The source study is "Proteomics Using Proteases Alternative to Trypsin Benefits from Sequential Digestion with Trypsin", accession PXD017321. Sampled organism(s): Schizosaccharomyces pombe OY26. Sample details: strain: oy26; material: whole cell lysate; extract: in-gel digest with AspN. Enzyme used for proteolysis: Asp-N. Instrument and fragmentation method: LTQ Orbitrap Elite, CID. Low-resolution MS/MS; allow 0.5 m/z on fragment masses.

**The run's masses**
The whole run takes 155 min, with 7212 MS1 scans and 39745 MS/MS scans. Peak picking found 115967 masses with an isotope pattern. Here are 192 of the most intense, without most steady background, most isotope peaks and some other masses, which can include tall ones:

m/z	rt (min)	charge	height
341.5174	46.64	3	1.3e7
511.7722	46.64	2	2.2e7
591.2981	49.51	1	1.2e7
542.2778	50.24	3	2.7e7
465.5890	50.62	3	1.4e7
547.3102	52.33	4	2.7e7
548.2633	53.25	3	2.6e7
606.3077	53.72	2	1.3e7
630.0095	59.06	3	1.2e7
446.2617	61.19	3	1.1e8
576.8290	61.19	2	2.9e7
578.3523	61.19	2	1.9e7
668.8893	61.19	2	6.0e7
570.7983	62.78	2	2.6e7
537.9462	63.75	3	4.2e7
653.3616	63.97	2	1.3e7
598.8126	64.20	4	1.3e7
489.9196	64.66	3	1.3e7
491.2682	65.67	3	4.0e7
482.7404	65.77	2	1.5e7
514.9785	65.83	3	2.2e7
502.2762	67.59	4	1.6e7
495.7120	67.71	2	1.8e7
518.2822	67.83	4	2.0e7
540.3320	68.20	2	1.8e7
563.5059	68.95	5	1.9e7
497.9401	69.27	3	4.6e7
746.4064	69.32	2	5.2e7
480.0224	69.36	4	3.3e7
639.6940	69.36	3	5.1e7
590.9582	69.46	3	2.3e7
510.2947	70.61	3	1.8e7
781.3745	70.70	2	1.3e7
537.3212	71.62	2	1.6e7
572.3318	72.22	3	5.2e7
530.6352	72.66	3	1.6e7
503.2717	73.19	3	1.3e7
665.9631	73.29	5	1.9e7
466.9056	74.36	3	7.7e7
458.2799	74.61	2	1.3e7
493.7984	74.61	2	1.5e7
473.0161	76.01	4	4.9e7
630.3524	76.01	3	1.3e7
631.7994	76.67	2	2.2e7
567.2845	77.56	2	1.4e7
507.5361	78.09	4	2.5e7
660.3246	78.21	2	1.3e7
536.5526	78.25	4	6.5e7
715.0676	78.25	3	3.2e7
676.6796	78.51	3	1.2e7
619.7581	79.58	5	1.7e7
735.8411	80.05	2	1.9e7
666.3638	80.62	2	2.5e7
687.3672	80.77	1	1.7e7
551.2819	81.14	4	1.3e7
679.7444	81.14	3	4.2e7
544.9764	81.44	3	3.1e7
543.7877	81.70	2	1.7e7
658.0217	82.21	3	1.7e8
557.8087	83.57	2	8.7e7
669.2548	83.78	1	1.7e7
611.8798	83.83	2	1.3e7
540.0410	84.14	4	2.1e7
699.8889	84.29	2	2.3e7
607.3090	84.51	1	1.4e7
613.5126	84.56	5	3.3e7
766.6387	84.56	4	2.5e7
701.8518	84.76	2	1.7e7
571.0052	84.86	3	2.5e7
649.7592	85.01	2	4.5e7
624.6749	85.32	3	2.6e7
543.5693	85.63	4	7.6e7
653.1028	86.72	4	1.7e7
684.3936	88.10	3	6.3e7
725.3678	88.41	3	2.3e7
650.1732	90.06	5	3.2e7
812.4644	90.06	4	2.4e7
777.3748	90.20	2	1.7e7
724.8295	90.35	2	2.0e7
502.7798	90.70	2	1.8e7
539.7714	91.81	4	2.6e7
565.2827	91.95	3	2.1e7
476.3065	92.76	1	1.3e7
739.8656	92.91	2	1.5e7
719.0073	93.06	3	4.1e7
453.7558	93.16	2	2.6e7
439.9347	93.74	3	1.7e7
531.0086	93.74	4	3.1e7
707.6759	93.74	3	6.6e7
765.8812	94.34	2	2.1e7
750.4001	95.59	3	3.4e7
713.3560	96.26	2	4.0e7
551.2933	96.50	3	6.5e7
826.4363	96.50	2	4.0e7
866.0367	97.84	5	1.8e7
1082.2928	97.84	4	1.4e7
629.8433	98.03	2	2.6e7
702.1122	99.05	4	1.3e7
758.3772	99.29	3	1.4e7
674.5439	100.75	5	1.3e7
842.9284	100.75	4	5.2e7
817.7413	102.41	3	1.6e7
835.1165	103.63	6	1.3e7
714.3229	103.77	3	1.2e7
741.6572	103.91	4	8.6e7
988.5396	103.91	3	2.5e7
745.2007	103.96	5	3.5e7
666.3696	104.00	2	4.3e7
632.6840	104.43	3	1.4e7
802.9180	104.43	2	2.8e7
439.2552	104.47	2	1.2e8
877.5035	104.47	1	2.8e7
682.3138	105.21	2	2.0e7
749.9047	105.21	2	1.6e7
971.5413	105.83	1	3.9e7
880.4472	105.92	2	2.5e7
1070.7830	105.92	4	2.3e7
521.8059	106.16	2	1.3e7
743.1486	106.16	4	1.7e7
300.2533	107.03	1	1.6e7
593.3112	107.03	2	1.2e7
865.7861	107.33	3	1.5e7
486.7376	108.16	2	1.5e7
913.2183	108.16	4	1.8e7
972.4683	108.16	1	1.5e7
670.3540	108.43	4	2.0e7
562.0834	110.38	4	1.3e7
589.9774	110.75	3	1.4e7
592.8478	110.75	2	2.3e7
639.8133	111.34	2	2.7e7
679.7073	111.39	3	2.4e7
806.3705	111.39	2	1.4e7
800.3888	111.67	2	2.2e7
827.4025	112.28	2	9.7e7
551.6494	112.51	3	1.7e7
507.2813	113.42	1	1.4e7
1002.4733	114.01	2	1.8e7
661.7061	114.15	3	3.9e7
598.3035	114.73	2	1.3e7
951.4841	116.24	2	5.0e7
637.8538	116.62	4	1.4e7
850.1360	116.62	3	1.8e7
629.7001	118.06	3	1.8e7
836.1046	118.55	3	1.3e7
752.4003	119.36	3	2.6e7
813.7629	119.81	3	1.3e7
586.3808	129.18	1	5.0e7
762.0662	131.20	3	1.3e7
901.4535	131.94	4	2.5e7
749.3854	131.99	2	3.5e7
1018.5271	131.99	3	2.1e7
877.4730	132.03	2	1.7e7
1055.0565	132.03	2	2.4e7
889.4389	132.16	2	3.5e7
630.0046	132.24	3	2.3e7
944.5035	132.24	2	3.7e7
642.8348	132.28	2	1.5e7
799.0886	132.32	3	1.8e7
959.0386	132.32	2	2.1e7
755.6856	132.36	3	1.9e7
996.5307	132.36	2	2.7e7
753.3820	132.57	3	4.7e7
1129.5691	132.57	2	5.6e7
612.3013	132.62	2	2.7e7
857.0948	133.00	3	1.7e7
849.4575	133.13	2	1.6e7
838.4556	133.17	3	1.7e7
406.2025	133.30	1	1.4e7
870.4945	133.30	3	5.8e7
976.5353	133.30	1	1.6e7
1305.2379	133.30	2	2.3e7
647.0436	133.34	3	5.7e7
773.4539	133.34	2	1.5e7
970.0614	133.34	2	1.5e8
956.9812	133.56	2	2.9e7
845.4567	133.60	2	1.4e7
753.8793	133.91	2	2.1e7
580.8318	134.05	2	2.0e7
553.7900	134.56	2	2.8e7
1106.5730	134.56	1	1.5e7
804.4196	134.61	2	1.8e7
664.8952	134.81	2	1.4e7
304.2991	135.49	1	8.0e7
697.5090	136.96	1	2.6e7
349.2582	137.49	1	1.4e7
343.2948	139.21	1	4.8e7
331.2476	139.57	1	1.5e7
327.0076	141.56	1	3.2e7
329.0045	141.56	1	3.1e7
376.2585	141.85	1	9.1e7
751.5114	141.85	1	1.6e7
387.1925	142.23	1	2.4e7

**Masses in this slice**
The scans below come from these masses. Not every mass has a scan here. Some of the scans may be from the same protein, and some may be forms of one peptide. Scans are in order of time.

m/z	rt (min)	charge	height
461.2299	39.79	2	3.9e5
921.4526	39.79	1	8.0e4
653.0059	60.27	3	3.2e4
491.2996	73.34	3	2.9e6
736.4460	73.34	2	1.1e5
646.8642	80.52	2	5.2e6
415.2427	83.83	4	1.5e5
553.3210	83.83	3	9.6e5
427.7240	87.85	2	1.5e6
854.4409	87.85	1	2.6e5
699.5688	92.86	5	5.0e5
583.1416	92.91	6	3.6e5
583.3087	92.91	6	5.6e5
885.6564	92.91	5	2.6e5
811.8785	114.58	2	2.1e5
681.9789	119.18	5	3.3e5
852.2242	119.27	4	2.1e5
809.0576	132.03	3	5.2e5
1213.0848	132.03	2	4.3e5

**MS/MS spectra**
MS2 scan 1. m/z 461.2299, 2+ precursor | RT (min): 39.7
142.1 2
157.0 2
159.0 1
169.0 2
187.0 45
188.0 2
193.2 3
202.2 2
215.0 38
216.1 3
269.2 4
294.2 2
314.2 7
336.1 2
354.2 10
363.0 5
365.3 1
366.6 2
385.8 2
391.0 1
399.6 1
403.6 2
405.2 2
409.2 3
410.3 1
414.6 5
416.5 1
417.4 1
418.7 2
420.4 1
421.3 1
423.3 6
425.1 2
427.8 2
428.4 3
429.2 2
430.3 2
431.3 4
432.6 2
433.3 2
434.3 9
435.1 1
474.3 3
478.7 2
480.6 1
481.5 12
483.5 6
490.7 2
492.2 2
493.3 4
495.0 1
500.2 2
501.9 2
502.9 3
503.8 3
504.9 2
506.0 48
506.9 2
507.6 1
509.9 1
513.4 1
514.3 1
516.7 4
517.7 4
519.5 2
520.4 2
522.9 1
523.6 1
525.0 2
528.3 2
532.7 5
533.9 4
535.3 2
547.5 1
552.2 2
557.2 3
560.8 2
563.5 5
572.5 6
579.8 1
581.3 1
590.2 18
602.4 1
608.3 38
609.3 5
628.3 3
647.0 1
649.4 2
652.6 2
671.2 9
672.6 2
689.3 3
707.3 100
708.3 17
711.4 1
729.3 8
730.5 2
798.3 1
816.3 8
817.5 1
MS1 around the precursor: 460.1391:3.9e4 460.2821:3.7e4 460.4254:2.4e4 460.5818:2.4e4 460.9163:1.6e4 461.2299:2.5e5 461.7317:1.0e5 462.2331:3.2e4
Peak annotations: 187.0 is a(2) | 193.2 is y(2) | 215.0 is b(2) | 314.2 is b(3) | 354.2 is y(7)^2+ | 493.3 is y(5) | 557.2 is b(5) | 590.2 is y(6)-18 | 608.3 is y(6) | 609.3 is y(6) isotope | 628.3 is b(6) | 689.3 is y(7)-18 | 707.3 is y(7) | 708.3 is y(7) isotope | 729.3 is b(7) | 816.3 is b(8) | 817.5 is b(8) isotope
Putative peptide: DVVDKATSS
Certainty: 99%
Other candidates: nothing close

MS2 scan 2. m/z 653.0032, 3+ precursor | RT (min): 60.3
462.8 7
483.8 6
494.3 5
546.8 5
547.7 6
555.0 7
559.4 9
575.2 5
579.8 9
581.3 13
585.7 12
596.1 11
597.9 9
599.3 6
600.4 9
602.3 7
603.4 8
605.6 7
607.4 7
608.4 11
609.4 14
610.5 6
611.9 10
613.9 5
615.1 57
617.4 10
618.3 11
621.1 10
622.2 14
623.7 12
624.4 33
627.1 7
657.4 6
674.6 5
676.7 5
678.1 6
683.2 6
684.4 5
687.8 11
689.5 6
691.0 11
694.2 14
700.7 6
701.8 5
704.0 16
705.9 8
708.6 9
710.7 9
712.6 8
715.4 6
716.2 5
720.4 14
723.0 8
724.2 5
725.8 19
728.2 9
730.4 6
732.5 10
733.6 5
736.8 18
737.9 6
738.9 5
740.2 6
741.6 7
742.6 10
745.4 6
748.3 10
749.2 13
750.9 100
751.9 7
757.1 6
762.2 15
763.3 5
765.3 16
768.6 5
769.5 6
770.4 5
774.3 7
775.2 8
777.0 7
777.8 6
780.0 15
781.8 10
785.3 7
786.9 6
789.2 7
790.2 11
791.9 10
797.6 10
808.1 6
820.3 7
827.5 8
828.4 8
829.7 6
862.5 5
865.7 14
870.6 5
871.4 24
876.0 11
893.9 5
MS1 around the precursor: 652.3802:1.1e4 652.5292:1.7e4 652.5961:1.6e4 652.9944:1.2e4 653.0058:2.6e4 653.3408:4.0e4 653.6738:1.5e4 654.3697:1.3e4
Peak annotations: 615.1 is y(15)^3+ | 687.8 is b(6) | 736.8 is y(6) | 737.9 is y(6) isotope | 865.7 is y(7) | 871.4 is y(14)^2+
Putative peptide: DTSVRKQYNEELVFTK
Certainty: 80%
Other candidates: QLIKSGDTEKM(ox)TDLFSK (5%)
Different peptides fit this precursor.

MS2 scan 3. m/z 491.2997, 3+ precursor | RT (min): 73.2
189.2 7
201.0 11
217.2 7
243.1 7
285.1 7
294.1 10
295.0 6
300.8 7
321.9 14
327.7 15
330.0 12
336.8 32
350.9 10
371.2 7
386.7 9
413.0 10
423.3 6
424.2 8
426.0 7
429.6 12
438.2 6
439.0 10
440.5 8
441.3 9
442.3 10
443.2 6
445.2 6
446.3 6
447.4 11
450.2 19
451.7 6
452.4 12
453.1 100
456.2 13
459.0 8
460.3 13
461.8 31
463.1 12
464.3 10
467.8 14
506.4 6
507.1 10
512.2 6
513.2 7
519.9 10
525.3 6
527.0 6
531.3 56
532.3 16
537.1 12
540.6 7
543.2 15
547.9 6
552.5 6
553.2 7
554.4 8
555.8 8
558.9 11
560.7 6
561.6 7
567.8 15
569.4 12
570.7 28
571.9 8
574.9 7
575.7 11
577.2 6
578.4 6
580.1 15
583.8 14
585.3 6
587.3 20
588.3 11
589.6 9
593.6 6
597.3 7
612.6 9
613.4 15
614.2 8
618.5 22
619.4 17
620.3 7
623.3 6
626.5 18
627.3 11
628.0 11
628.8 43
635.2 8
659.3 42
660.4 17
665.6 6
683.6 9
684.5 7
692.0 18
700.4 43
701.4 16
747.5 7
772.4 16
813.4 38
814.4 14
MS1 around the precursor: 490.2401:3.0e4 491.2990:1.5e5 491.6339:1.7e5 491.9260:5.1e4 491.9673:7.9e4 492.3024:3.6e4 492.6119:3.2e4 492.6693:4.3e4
Peak annotations: 201.0 is y(2)-18 | 217.2 is b(2) | 294.1 is b(5)^2+ | 350.9 is b(6)^2+ | 386.7 is y(7)^2+ | 453.1 is y(12)^3+ | 460.3 is y(4) | 461.8 is b(12)^3+ | 531.3 is y(5) | 532.3 is y(5) isotope | 570.7 is b(10)^2+ | 587.3 is b(5) | 628.8 is y(11)^2+ | 659.3 is y(6) | 660.4 is y(6) isotope | 692.0 is b(12)^2+ | 700.4 is b(6) | 701.4 is b(6) isotope | 772.4 is y(7) | 813.4 is b(7) | 814.4 is b(7) isotope
Putative peptide: DTLRTILKAKLEA
Certainty: 99%
Other candidates: nothing close

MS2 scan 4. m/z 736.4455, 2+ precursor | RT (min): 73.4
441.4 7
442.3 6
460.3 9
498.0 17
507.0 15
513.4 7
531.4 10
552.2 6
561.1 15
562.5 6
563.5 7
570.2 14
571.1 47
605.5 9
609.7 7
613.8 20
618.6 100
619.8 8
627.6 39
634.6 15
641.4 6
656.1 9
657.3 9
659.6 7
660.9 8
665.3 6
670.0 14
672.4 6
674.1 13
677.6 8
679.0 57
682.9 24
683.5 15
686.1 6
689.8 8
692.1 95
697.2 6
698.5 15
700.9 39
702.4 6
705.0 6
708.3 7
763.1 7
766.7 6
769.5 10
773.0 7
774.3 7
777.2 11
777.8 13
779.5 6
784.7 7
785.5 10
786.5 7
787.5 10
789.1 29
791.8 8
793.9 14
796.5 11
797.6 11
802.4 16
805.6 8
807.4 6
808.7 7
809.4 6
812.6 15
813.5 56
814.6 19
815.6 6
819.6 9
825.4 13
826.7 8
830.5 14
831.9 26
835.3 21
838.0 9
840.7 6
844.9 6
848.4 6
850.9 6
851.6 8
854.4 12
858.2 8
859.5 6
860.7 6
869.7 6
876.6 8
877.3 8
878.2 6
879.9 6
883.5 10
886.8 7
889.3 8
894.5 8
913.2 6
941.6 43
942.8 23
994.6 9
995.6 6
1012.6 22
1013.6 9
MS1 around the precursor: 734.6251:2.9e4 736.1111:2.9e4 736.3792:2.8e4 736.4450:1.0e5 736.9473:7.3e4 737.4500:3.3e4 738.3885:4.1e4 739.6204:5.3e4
Same neutral mass as scan 3, in a different charge state and at about the same time. The peaks in common include that scan's b(7), b(10)^2+, b(12)^2+, y(4) and y(5).
Peak annotations: 460.3 is y(4) | 531.4 is y(5) | 570.2 is b(5)-17 | 571.1 is b(10)^2+ | 627.6 is b(11)^2+ | 641.4 is y(6)-18 | 679.0 is y(12)^2+ | 692.1 is b(12)^2+ | 796.5 is b(7)-17 | 813.5 is b(7) | 814.6 is b(7) isotope | 941.6 is b(8) | 994.6 is b(9)-18 | 1012.6 is b(9) | 1013.6 is b(9) isotope
Putative peptide: DTLRTILKAKLEA
Certainty: 99%
Other candidates: nothing close

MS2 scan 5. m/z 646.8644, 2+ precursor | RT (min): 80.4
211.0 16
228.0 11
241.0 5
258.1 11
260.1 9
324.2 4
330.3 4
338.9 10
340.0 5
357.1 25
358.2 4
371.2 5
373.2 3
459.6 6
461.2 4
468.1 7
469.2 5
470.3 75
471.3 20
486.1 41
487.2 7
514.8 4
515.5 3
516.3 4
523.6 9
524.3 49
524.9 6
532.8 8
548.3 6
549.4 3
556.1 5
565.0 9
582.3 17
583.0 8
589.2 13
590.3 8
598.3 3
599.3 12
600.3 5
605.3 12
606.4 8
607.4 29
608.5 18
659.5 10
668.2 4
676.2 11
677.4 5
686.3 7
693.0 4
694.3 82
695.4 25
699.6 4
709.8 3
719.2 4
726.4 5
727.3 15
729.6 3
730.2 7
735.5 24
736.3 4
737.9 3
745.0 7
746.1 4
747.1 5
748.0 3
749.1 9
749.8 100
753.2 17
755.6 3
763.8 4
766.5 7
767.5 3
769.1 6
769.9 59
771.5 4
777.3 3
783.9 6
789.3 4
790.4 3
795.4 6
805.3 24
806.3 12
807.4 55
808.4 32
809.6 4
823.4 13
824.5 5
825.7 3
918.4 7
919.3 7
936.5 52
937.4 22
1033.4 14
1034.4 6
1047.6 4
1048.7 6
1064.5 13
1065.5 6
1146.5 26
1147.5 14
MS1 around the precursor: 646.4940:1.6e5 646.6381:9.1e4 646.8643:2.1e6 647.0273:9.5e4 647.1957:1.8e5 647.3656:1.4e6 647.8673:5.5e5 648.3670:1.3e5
Peak annotations: 211.0 is b(2)-18 | 260.1 is y(2) | 357.1 is b(3) | 358.2 is b(3) isotope | 373.2 is y(3) | 468.1 is b(4)-18 | 470.3 is y(4) | 471.3 is y(4) isotope | 486.1 is b(4) | 487.2 is b(4) isotope | 532.8 is y(9)^2+ | 582.3 is y(10)^2+ or b(5)-17 | 599.3 is b(5) | 600.3 is b(5) isotope | 607.4 is y(5) | 668.2 is b(6)-18 | 686.3 is b(6) | 694.3 is y(6) | 695.4 is y(6) isotope | 795.4 is a(7) | 805.3 is b(7)-18 | 807.4 is y(7) | 808.4 is y(7) isotope | 823.4 is b(7) | 824.5 is b(7) isotope | 918.4 is y(8)-18 | 936.5 is y(8) | 937.4 is y(8) isotope | 1033.4 is b(9) | 1034.4 is b(9) isotope | 1064.5 is y(9) | 1065.5 is y(9) isotope | 1146.5 is b(10) | 1147.5 is b(10) isotope
Putative peptide: (ac)-SVQELSHPLIK
Certainty: 99%
Other candidates: nothing close

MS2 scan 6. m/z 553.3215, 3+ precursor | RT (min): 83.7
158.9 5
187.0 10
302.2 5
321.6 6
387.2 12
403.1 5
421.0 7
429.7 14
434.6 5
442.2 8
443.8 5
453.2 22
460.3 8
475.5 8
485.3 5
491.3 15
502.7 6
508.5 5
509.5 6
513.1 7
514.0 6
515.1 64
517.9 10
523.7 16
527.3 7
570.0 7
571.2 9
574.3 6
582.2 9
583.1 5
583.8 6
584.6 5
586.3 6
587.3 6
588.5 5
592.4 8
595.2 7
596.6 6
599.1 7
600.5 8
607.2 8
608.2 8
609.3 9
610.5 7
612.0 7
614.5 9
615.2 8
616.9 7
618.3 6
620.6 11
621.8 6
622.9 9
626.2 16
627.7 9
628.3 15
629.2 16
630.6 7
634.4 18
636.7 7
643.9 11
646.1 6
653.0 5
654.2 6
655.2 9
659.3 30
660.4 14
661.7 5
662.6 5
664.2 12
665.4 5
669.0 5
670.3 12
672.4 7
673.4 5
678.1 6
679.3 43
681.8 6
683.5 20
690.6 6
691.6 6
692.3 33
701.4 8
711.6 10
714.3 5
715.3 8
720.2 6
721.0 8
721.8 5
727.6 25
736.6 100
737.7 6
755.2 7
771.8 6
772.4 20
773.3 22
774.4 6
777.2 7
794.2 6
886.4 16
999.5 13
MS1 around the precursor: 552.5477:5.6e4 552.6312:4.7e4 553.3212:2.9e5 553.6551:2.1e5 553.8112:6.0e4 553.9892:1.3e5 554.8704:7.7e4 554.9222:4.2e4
Against scan 3, the neutral mass is about 186.07 Da heavier. Recurring here: scan 3's y(6), y(7), y(11)^2+ and y(12)^3+. Shifted by that mass, divided by the ion's charge: scan 3's b(2) to 403.1 (b(4) here), b(5) to 773.3 (b(7) here), b(6) to 886.4 (b(8) here), b(7) to 999.5 (b(9) here), b(10)^2+ to 664.2 (b(12)^2+ here).
Peak annotations: 187.0 is b(2) | 387.2 is b(7)^2+ or y(7)^2+ | 403.1 is b(4) | 442.2 is y(4)-18 | 453.2 is y(12)^3+ | 491.3 is b(9)-18^2+ or y(13)^3+ | 515.1 is y(14)^3+ | 628.3 is y(11)^2+ | 659.3 is y(6) | 660.4 is y(6) isotope | 664.2 is b(12)^2+ | 672.4 is b(6) | 679.3 is y(12)^2+ | 711.6 is b(13)-18^2+ | 736.6 is y(13)^2+ | 772.4 is y(7) | 773.3 is b(7) | 774.4 is b(7) isotope | 886.4 is b(8) | 999.5 is b(9)
Putative peptide: DADTLRTILKAKLEA
Certainty: 99%
Other candidates: nothing close

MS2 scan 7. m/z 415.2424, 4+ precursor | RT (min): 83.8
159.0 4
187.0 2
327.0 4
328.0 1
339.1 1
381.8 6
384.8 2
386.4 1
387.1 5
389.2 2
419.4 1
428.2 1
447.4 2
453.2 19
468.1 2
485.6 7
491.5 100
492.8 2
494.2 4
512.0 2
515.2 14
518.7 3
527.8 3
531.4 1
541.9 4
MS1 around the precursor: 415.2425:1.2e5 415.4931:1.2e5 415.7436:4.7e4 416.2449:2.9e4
Same neutral mass as scan 6, at another charge and at about the same time. Recurring here: scan 6's b(2), y(12)^3+ and y(14)^3+.
Peak annotations: 159.0 is a(2) | 187.0 is b(2) | 453.2 is y(12)^3+ | 491.5 is y(13)^3+ or b(9)-18^2+ | 515.2 is y(14)^3+
Putative peptide: DADTLRTILKAKLEA
Certainty: 99%
Other candidates: nothing close

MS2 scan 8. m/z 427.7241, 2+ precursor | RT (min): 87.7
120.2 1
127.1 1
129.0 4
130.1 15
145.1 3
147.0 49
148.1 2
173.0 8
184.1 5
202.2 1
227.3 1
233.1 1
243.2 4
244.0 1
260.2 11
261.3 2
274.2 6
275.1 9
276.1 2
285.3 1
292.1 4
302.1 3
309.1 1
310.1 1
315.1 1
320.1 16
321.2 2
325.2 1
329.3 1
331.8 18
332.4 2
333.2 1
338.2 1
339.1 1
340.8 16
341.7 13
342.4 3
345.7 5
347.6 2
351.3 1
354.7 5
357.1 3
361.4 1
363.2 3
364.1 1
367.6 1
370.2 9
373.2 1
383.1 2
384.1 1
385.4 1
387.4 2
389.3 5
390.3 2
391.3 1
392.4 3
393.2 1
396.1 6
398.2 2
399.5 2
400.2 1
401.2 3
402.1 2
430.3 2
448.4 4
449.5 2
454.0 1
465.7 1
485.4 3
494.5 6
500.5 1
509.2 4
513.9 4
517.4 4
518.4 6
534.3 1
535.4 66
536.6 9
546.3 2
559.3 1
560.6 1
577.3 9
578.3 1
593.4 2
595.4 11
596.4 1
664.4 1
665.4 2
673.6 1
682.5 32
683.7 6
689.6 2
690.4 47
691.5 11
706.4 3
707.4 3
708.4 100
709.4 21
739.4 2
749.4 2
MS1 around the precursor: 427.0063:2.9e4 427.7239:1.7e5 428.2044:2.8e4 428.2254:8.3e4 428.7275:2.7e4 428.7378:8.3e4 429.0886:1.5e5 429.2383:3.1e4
Peak annotations: 130.1 is y(1)-17 | 145.1 is a(2) | 147.0 is y(1) | 173.0 is b(2) | 243.2 is y(2)-17 | 260.2 is y(2) | 292.1 is a(3) | 302.1 is b(3)-18 | 320.1 is b(3) | 370.2 is y(6)^2+ | 389.3 is y(3)-18 | 430.3 is b(4)-18 | 517.4 is y(4)-18 | 518.4 is y(4)-17 | 535.4 is y(4) | 536.6 is y(4) isotope | 577.3 is b(5)-18 | 595.4 is b(5) | 596.4 is b(5) isotope | 665.4 is y(5)-17 | 682.5 is y(5) | 683.7 is y(5) isotope | 690.4 is b(6)-18 | 691.5 is b(6)-18 isotope | 708.4 is b(6) | 709.4 is b(6) isotope
Putative peptide: DGFKFLQ
Certainty: 99%
Other candidates: nothing close

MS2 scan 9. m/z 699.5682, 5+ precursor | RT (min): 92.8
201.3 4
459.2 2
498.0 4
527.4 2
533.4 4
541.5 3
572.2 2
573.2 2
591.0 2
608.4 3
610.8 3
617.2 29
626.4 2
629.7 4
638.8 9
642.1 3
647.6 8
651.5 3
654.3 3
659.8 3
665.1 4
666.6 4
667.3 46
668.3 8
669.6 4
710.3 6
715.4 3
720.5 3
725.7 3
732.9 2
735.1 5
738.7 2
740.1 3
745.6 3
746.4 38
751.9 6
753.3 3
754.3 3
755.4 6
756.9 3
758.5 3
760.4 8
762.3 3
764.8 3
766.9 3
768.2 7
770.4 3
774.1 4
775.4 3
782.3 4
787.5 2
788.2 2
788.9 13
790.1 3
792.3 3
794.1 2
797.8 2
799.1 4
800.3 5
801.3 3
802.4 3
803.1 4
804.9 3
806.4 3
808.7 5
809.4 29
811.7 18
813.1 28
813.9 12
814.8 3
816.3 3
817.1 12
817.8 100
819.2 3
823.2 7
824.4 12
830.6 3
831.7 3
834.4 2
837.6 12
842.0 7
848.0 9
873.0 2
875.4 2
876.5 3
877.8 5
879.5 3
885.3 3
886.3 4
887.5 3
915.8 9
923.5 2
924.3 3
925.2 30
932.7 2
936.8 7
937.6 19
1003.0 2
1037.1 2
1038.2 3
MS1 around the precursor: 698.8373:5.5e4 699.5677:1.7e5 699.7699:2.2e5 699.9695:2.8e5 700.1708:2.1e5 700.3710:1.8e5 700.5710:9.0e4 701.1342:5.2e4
Peak annotations: 638.8 is y(11)^2+ | 667.3 is y(12)^2+ | 746.4 is y(14)^2+ | 800.3 is b(7) | 801.3 is b(7) isotope | 811.7 is y(15)^2+ | 824.4 is b(14)^2+ | 915.8 is y(17)-18^2+ or y(17)-17^2+
Putative peptide: DIDEDVIKVSKQYLPEMSAGFNHPKVKVHIG
Certainty: 90%
Other candidates: nothing close

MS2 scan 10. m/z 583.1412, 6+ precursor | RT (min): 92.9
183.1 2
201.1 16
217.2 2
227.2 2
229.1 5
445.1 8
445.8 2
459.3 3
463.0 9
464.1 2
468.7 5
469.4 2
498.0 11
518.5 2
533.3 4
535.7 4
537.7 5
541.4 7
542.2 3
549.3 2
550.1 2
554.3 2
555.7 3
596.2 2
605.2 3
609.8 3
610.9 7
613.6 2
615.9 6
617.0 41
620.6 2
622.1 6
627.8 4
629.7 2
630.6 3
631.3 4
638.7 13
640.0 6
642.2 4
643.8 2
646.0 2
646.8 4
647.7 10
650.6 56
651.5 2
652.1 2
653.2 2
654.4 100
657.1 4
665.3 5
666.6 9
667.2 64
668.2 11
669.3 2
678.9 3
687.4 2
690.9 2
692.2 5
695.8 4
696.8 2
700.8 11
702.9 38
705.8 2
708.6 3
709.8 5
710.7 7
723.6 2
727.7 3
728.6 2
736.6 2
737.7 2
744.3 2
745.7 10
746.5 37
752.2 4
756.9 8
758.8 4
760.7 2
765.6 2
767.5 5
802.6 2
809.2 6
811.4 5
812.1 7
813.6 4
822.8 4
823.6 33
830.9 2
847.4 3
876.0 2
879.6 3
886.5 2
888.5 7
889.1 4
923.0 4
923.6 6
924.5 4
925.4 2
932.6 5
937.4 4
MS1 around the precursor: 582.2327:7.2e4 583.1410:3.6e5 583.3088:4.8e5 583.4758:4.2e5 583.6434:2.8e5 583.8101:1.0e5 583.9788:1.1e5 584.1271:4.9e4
Peak annotations: 201.1 is a(2) | 229.1 is b(2) | 617.0 is y(17)^3+ | 638.7 is y(11)^2+ | 654.4 is y(18)^3+ | 667.2 is y(12)^2+ | 687.4 is b(6) | 702.9 is y(13)^2+ or y(19)-18^3+
Putative peptide: DIDEDVIKVSKQYLPEMSAGFNHPKVKVHIG
Certainty: 90%
Other candidates: nothing close

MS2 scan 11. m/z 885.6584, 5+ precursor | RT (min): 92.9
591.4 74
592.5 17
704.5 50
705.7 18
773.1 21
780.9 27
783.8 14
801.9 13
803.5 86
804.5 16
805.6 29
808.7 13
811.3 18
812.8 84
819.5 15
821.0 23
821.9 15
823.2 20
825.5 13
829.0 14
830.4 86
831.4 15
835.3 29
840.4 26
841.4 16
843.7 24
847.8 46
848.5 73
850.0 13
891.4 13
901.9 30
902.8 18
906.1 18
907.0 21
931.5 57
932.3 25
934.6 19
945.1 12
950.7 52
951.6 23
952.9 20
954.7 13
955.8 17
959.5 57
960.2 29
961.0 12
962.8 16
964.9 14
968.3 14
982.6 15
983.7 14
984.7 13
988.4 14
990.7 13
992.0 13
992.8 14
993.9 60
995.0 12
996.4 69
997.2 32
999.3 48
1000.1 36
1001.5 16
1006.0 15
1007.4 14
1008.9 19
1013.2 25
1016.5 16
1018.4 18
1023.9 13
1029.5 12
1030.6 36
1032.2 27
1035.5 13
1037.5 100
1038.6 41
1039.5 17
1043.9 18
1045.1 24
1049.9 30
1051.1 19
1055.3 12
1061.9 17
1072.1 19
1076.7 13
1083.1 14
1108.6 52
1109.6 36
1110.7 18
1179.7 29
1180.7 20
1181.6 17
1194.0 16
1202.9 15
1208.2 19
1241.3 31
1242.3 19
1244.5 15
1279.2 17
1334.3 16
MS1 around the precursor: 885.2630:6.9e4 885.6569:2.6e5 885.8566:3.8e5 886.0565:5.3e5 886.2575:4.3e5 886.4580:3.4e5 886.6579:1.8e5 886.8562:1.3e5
Peak annotations: 591.4 is y(5) | 592.5 is y(5) isotope | 704.5 is y(6) | 705.7 is y(6) isotope | 803.5 is y(7) | 804.5 is y(7) isotope | 848.5 is b(14)^2+ | 950.7 is y(8) | 951.6 is y(8) isotope | 999.3 is b(24)^3+ | 1037.5 is y(9) | 1038.6 is y(9) isotope | 1108.6 is y(10) | 1109.6 is y(10) isotope | 1179.7 is y(11) | 1180.7 is y(11) isotope | 1241.3 is b(31)^3+
Putative peptide: DLSKPLRKWSPEEENKLC(cam)KYYNSEIHAASFVLPTFAR
Certainty: 90%
Other candidates: nothing close

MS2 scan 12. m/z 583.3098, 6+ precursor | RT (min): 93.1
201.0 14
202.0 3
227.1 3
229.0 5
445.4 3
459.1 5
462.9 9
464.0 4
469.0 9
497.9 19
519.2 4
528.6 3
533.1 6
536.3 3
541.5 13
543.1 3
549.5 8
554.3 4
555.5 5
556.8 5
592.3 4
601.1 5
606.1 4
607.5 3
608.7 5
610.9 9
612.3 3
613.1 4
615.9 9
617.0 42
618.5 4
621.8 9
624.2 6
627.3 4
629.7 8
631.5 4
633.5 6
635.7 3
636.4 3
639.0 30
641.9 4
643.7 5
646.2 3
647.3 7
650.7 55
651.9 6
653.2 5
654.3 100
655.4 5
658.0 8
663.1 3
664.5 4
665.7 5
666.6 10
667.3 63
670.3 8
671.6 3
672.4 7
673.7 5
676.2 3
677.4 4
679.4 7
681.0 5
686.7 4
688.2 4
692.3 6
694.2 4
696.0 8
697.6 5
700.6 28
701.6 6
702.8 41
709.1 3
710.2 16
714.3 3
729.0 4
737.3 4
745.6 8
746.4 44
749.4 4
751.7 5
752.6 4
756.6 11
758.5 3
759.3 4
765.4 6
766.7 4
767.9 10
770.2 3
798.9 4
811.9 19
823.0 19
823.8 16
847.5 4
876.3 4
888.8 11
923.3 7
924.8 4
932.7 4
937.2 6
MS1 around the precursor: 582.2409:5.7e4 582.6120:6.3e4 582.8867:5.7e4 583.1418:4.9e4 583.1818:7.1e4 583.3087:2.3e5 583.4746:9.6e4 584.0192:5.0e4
Peak annotations: 201.0 is a(2) | 229.0 is b(2) | 541.5 is y(15)^3+ | 617.0 is y(17)^3+ | 621.8 is b(11)^2+ | 654.3 is y(18)^3+ | 667.3 is y(12)^2+ | 702.8 is y(13)^2+ or y(19)-18^3+ | 746.4 is y(14)^2+ | 767.9 is b(13)^2+ | 811.9 is y(15)^2+
Putative peptide: DIDEDVIKVSKQYLPEMSAGFNHPKVKVHIG as its M+1 isotope
Certainty: 40%
Other candidates: DIDEDVIKVSKQYLPEMSAGFN(deam)HPKVKVHIG (40%)
The 1 Da shift has two readings: isotope or deamidation.

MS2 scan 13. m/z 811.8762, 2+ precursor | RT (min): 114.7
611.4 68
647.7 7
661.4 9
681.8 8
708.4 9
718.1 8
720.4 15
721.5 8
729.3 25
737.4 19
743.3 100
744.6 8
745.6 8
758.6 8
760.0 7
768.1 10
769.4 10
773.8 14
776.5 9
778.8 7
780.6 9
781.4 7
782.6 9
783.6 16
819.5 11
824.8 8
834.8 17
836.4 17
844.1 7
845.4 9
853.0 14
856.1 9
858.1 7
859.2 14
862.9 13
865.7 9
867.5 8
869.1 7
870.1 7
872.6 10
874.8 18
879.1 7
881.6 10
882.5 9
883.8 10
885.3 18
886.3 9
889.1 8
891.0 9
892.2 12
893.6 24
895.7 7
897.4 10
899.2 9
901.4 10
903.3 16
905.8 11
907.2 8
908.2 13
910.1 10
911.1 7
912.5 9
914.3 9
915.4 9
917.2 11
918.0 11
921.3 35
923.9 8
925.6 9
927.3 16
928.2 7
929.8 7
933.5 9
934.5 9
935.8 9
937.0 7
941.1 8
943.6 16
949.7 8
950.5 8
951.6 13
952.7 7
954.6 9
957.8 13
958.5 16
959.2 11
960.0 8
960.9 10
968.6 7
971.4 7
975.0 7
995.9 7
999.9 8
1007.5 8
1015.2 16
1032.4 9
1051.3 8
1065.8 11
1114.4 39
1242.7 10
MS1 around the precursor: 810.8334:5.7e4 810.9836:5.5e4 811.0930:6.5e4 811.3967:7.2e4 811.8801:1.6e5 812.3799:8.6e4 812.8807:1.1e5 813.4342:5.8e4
Peak annotations: 708.4 is b(6) | 836.4 is b(7) | 933.5 is b(8)-18 | 951.6 is b(8) | 952.7 is b(8) isotope | 1114.4 is b(9) | 1242.7 is b(10)
Putative peptide: DGFKFLQDYQNTF
Certainty: 70%
Other candidates: nothing close

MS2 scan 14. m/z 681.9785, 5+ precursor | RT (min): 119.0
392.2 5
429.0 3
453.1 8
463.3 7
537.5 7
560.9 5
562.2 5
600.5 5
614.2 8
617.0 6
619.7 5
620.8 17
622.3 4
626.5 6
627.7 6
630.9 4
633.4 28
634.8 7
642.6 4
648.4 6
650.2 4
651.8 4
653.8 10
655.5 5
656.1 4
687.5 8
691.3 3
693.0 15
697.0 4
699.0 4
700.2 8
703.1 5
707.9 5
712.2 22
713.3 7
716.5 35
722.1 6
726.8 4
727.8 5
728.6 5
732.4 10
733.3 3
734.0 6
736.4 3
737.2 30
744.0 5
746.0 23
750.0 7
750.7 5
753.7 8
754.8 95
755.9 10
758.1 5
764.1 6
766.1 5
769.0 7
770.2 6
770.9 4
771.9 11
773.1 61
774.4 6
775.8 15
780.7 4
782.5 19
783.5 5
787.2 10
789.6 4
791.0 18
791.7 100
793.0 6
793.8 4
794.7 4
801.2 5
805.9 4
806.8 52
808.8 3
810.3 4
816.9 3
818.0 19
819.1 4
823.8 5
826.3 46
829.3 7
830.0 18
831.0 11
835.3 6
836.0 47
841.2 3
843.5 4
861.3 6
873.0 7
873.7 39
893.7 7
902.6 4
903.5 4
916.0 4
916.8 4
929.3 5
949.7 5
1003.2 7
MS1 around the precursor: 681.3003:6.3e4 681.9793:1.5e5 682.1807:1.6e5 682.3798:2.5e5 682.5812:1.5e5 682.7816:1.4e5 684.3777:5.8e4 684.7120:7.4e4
Peak annotations: 392.2 is b(3) | 562.2 is b(5) | 716.5 is y(20)^3+ | 771.9 is y(14)^2+ | 773.1 is y(22)^3+ | 775.8 is b(15)^2+ | 806.8 is y(23)^3+
Putative peptide: DEM(ox)AVVKLSTGIAAFAKDADTLRTILKAKLEA
Certainty: 99%
Other candidates: nothing close

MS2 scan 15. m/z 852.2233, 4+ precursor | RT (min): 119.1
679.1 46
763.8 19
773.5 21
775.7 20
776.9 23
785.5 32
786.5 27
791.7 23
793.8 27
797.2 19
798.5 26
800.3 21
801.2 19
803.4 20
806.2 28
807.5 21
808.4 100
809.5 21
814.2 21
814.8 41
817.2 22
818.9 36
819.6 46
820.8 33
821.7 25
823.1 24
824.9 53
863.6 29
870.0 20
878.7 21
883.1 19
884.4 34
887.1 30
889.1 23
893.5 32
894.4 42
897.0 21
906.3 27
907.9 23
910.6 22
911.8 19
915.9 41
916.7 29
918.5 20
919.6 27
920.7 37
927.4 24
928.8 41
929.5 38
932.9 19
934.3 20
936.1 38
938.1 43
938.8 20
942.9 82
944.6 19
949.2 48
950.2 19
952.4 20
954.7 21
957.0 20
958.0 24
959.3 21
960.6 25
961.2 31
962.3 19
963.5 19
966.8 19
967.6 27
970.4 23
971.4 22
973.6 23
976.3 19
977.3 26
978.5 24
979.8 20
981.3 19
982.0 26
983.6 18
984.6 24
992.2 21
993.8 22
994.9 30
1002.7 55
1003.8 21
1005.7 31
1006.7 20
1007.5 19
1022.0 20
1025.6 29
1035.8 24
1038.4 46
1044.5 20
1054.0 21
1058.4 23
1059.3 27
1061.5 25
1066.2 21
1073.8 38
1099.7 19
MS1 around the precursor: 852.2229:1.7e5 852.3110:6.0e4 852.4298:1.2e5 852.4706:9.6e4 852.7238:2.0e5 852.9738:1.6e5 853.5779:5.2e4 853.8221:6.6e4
Peak annotations: 893.5 is y(16)^2+ | 929.5 is y(17)^2+ | 1002.7 is y(18)^2+ | 1038.4 is y(19)^2+ | 1073.8 is y(20)^2+
Putative peptide: DEM(ox)AVVKLSTGIAAFAKDADTLRTILKAKLEA
Certainty: 99%
Other candidates: nothing close

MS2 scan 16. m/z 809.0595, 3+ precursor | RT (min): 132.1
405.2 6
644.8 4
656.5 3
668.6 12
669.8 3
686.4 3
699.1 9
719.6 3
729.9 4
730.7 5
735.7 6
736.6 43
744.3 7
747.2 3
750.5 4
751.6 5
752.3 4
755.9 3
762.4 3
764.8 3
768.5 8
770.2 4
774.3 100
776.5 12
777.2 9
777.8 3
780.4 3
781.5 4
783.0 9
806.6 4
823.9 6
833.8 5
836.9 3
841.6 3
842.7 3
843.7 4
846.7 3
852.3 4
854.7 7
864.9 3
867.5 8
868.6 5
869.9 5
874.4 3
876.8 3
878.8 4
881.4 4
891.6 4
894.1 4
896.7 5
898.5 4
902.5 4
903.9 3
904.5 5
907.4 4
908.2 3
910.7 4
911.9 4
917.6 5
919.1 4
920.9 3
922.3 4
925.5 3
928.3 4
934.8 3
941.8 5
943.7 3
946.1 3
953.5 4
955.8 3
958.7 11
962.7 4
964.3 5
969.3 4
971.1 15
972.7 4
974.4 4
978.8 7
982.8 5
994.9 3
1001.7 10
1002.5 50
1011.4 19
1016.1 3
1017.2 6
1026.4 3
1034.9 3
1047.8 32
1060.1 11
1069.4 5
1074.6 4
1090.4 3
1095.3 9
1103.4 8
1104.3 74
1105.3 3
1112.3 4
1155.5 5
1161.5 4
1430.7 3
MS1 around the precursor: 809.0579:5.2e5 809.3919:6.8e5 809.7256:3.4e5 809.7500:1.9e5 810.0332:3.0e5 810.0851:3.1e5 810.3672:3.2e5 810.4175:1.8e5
Peak annotations: 405.2 is b(4) | 971.1 is b(10) | 1002.5 is y(18)-18^2+ or y(18)-17^2+ | 1011.4 is y(18)^2+ | 1047.8 is b(19)^2+ | 1095.3 is b(20)-18^2+ | 1104.3 is b(20)^2+ | 1430.7 is b(14)
Putative peptide: DSSDPDGPAEALFQKPYFQLLS
Certainty: 99%
Other candidates: nothing close

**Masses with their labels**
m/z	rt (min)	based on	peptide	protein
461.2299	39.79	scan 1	DVVDKATSS	SPBC12C2.07c
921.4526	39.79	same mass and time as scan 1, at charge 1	DVVDKATSS	SPBC12C2.07c
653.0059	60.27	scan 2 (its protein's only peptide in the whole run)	DTSVRKQYNEELVFTK (uncertain)	SPBC19F8.05, if the peptide is right (rests on one peptide)
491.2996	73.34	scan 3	DTLRTILKAKLEA	tal1
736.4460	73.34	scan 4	DTLRTILKAKLEA	tal1
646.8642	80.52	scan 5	(ac)-SVQELSHPLIK	SPBC12C2.07c
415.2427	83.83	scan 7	DADTLRTILKAKLEA	tal1
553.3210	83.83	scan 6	DADTLRTILKAKLEA	tal1
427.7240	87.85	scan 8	DGFKFLQ	SPBC12C2.07c
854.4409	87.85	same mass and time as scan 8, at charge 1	DGFKFLQ	SPBC12C2.07c
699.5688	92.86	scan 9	DIDEDVIKVSKQYLPEMSAGFNHPKVKVHIG	SPBC12C2.07c
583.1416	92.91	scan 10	DIDEDVIKVSKQYLPEMSAGFNHPKVKVHIG	SPBC12C2.07c
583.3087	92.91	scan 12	DIDEDVIKVSKQYLPEMSAGFNHPKVKVHIG as its M+1 isotope (uncertain)	SPBC12C2.07c
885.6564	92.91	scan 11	DLSKPLRKWSPEEENKLC(cam)KYYNSEIHAASFVLPTFAR	SPBC12C2.07c
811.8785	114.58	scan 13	DGFKFLQDYQNTF (uncertain)	SPBC12C2.07c, if the peptide is right
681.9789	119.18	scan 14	DEM(ox)AVVKLSTGIAAFAKDADTLRTILKAKLEA	tal1
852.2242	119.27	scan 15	DEM(ox)AVVKLSTGIAAFAKDADTLRTILKAKLEA	tal1
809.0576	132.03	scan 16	DSSDPDGPAEALFQKPYFQLLS	SPBC12C2.07c
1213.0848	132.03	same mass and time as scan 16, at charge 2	DSSDPDGPAEALFQKPYFQLLS	SPBC12C2.07c

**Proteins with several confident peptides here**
- Scans 1, 5, 8, 9, 10, 11, 12 and 16: 6 peptides of Spermidine synthase (SPBC12C2.07c, Q09741). These scans cover residues 2-12, 119-156, 168-189 and 253-298 of its 298 residues. Scan 13 may belong here too.
- Scans 3, 4, 6, 7, 14 and 15: 3 peptides of Transaldolase (tal1, O42700). These scans cover residues 291-322 of its 322 residues.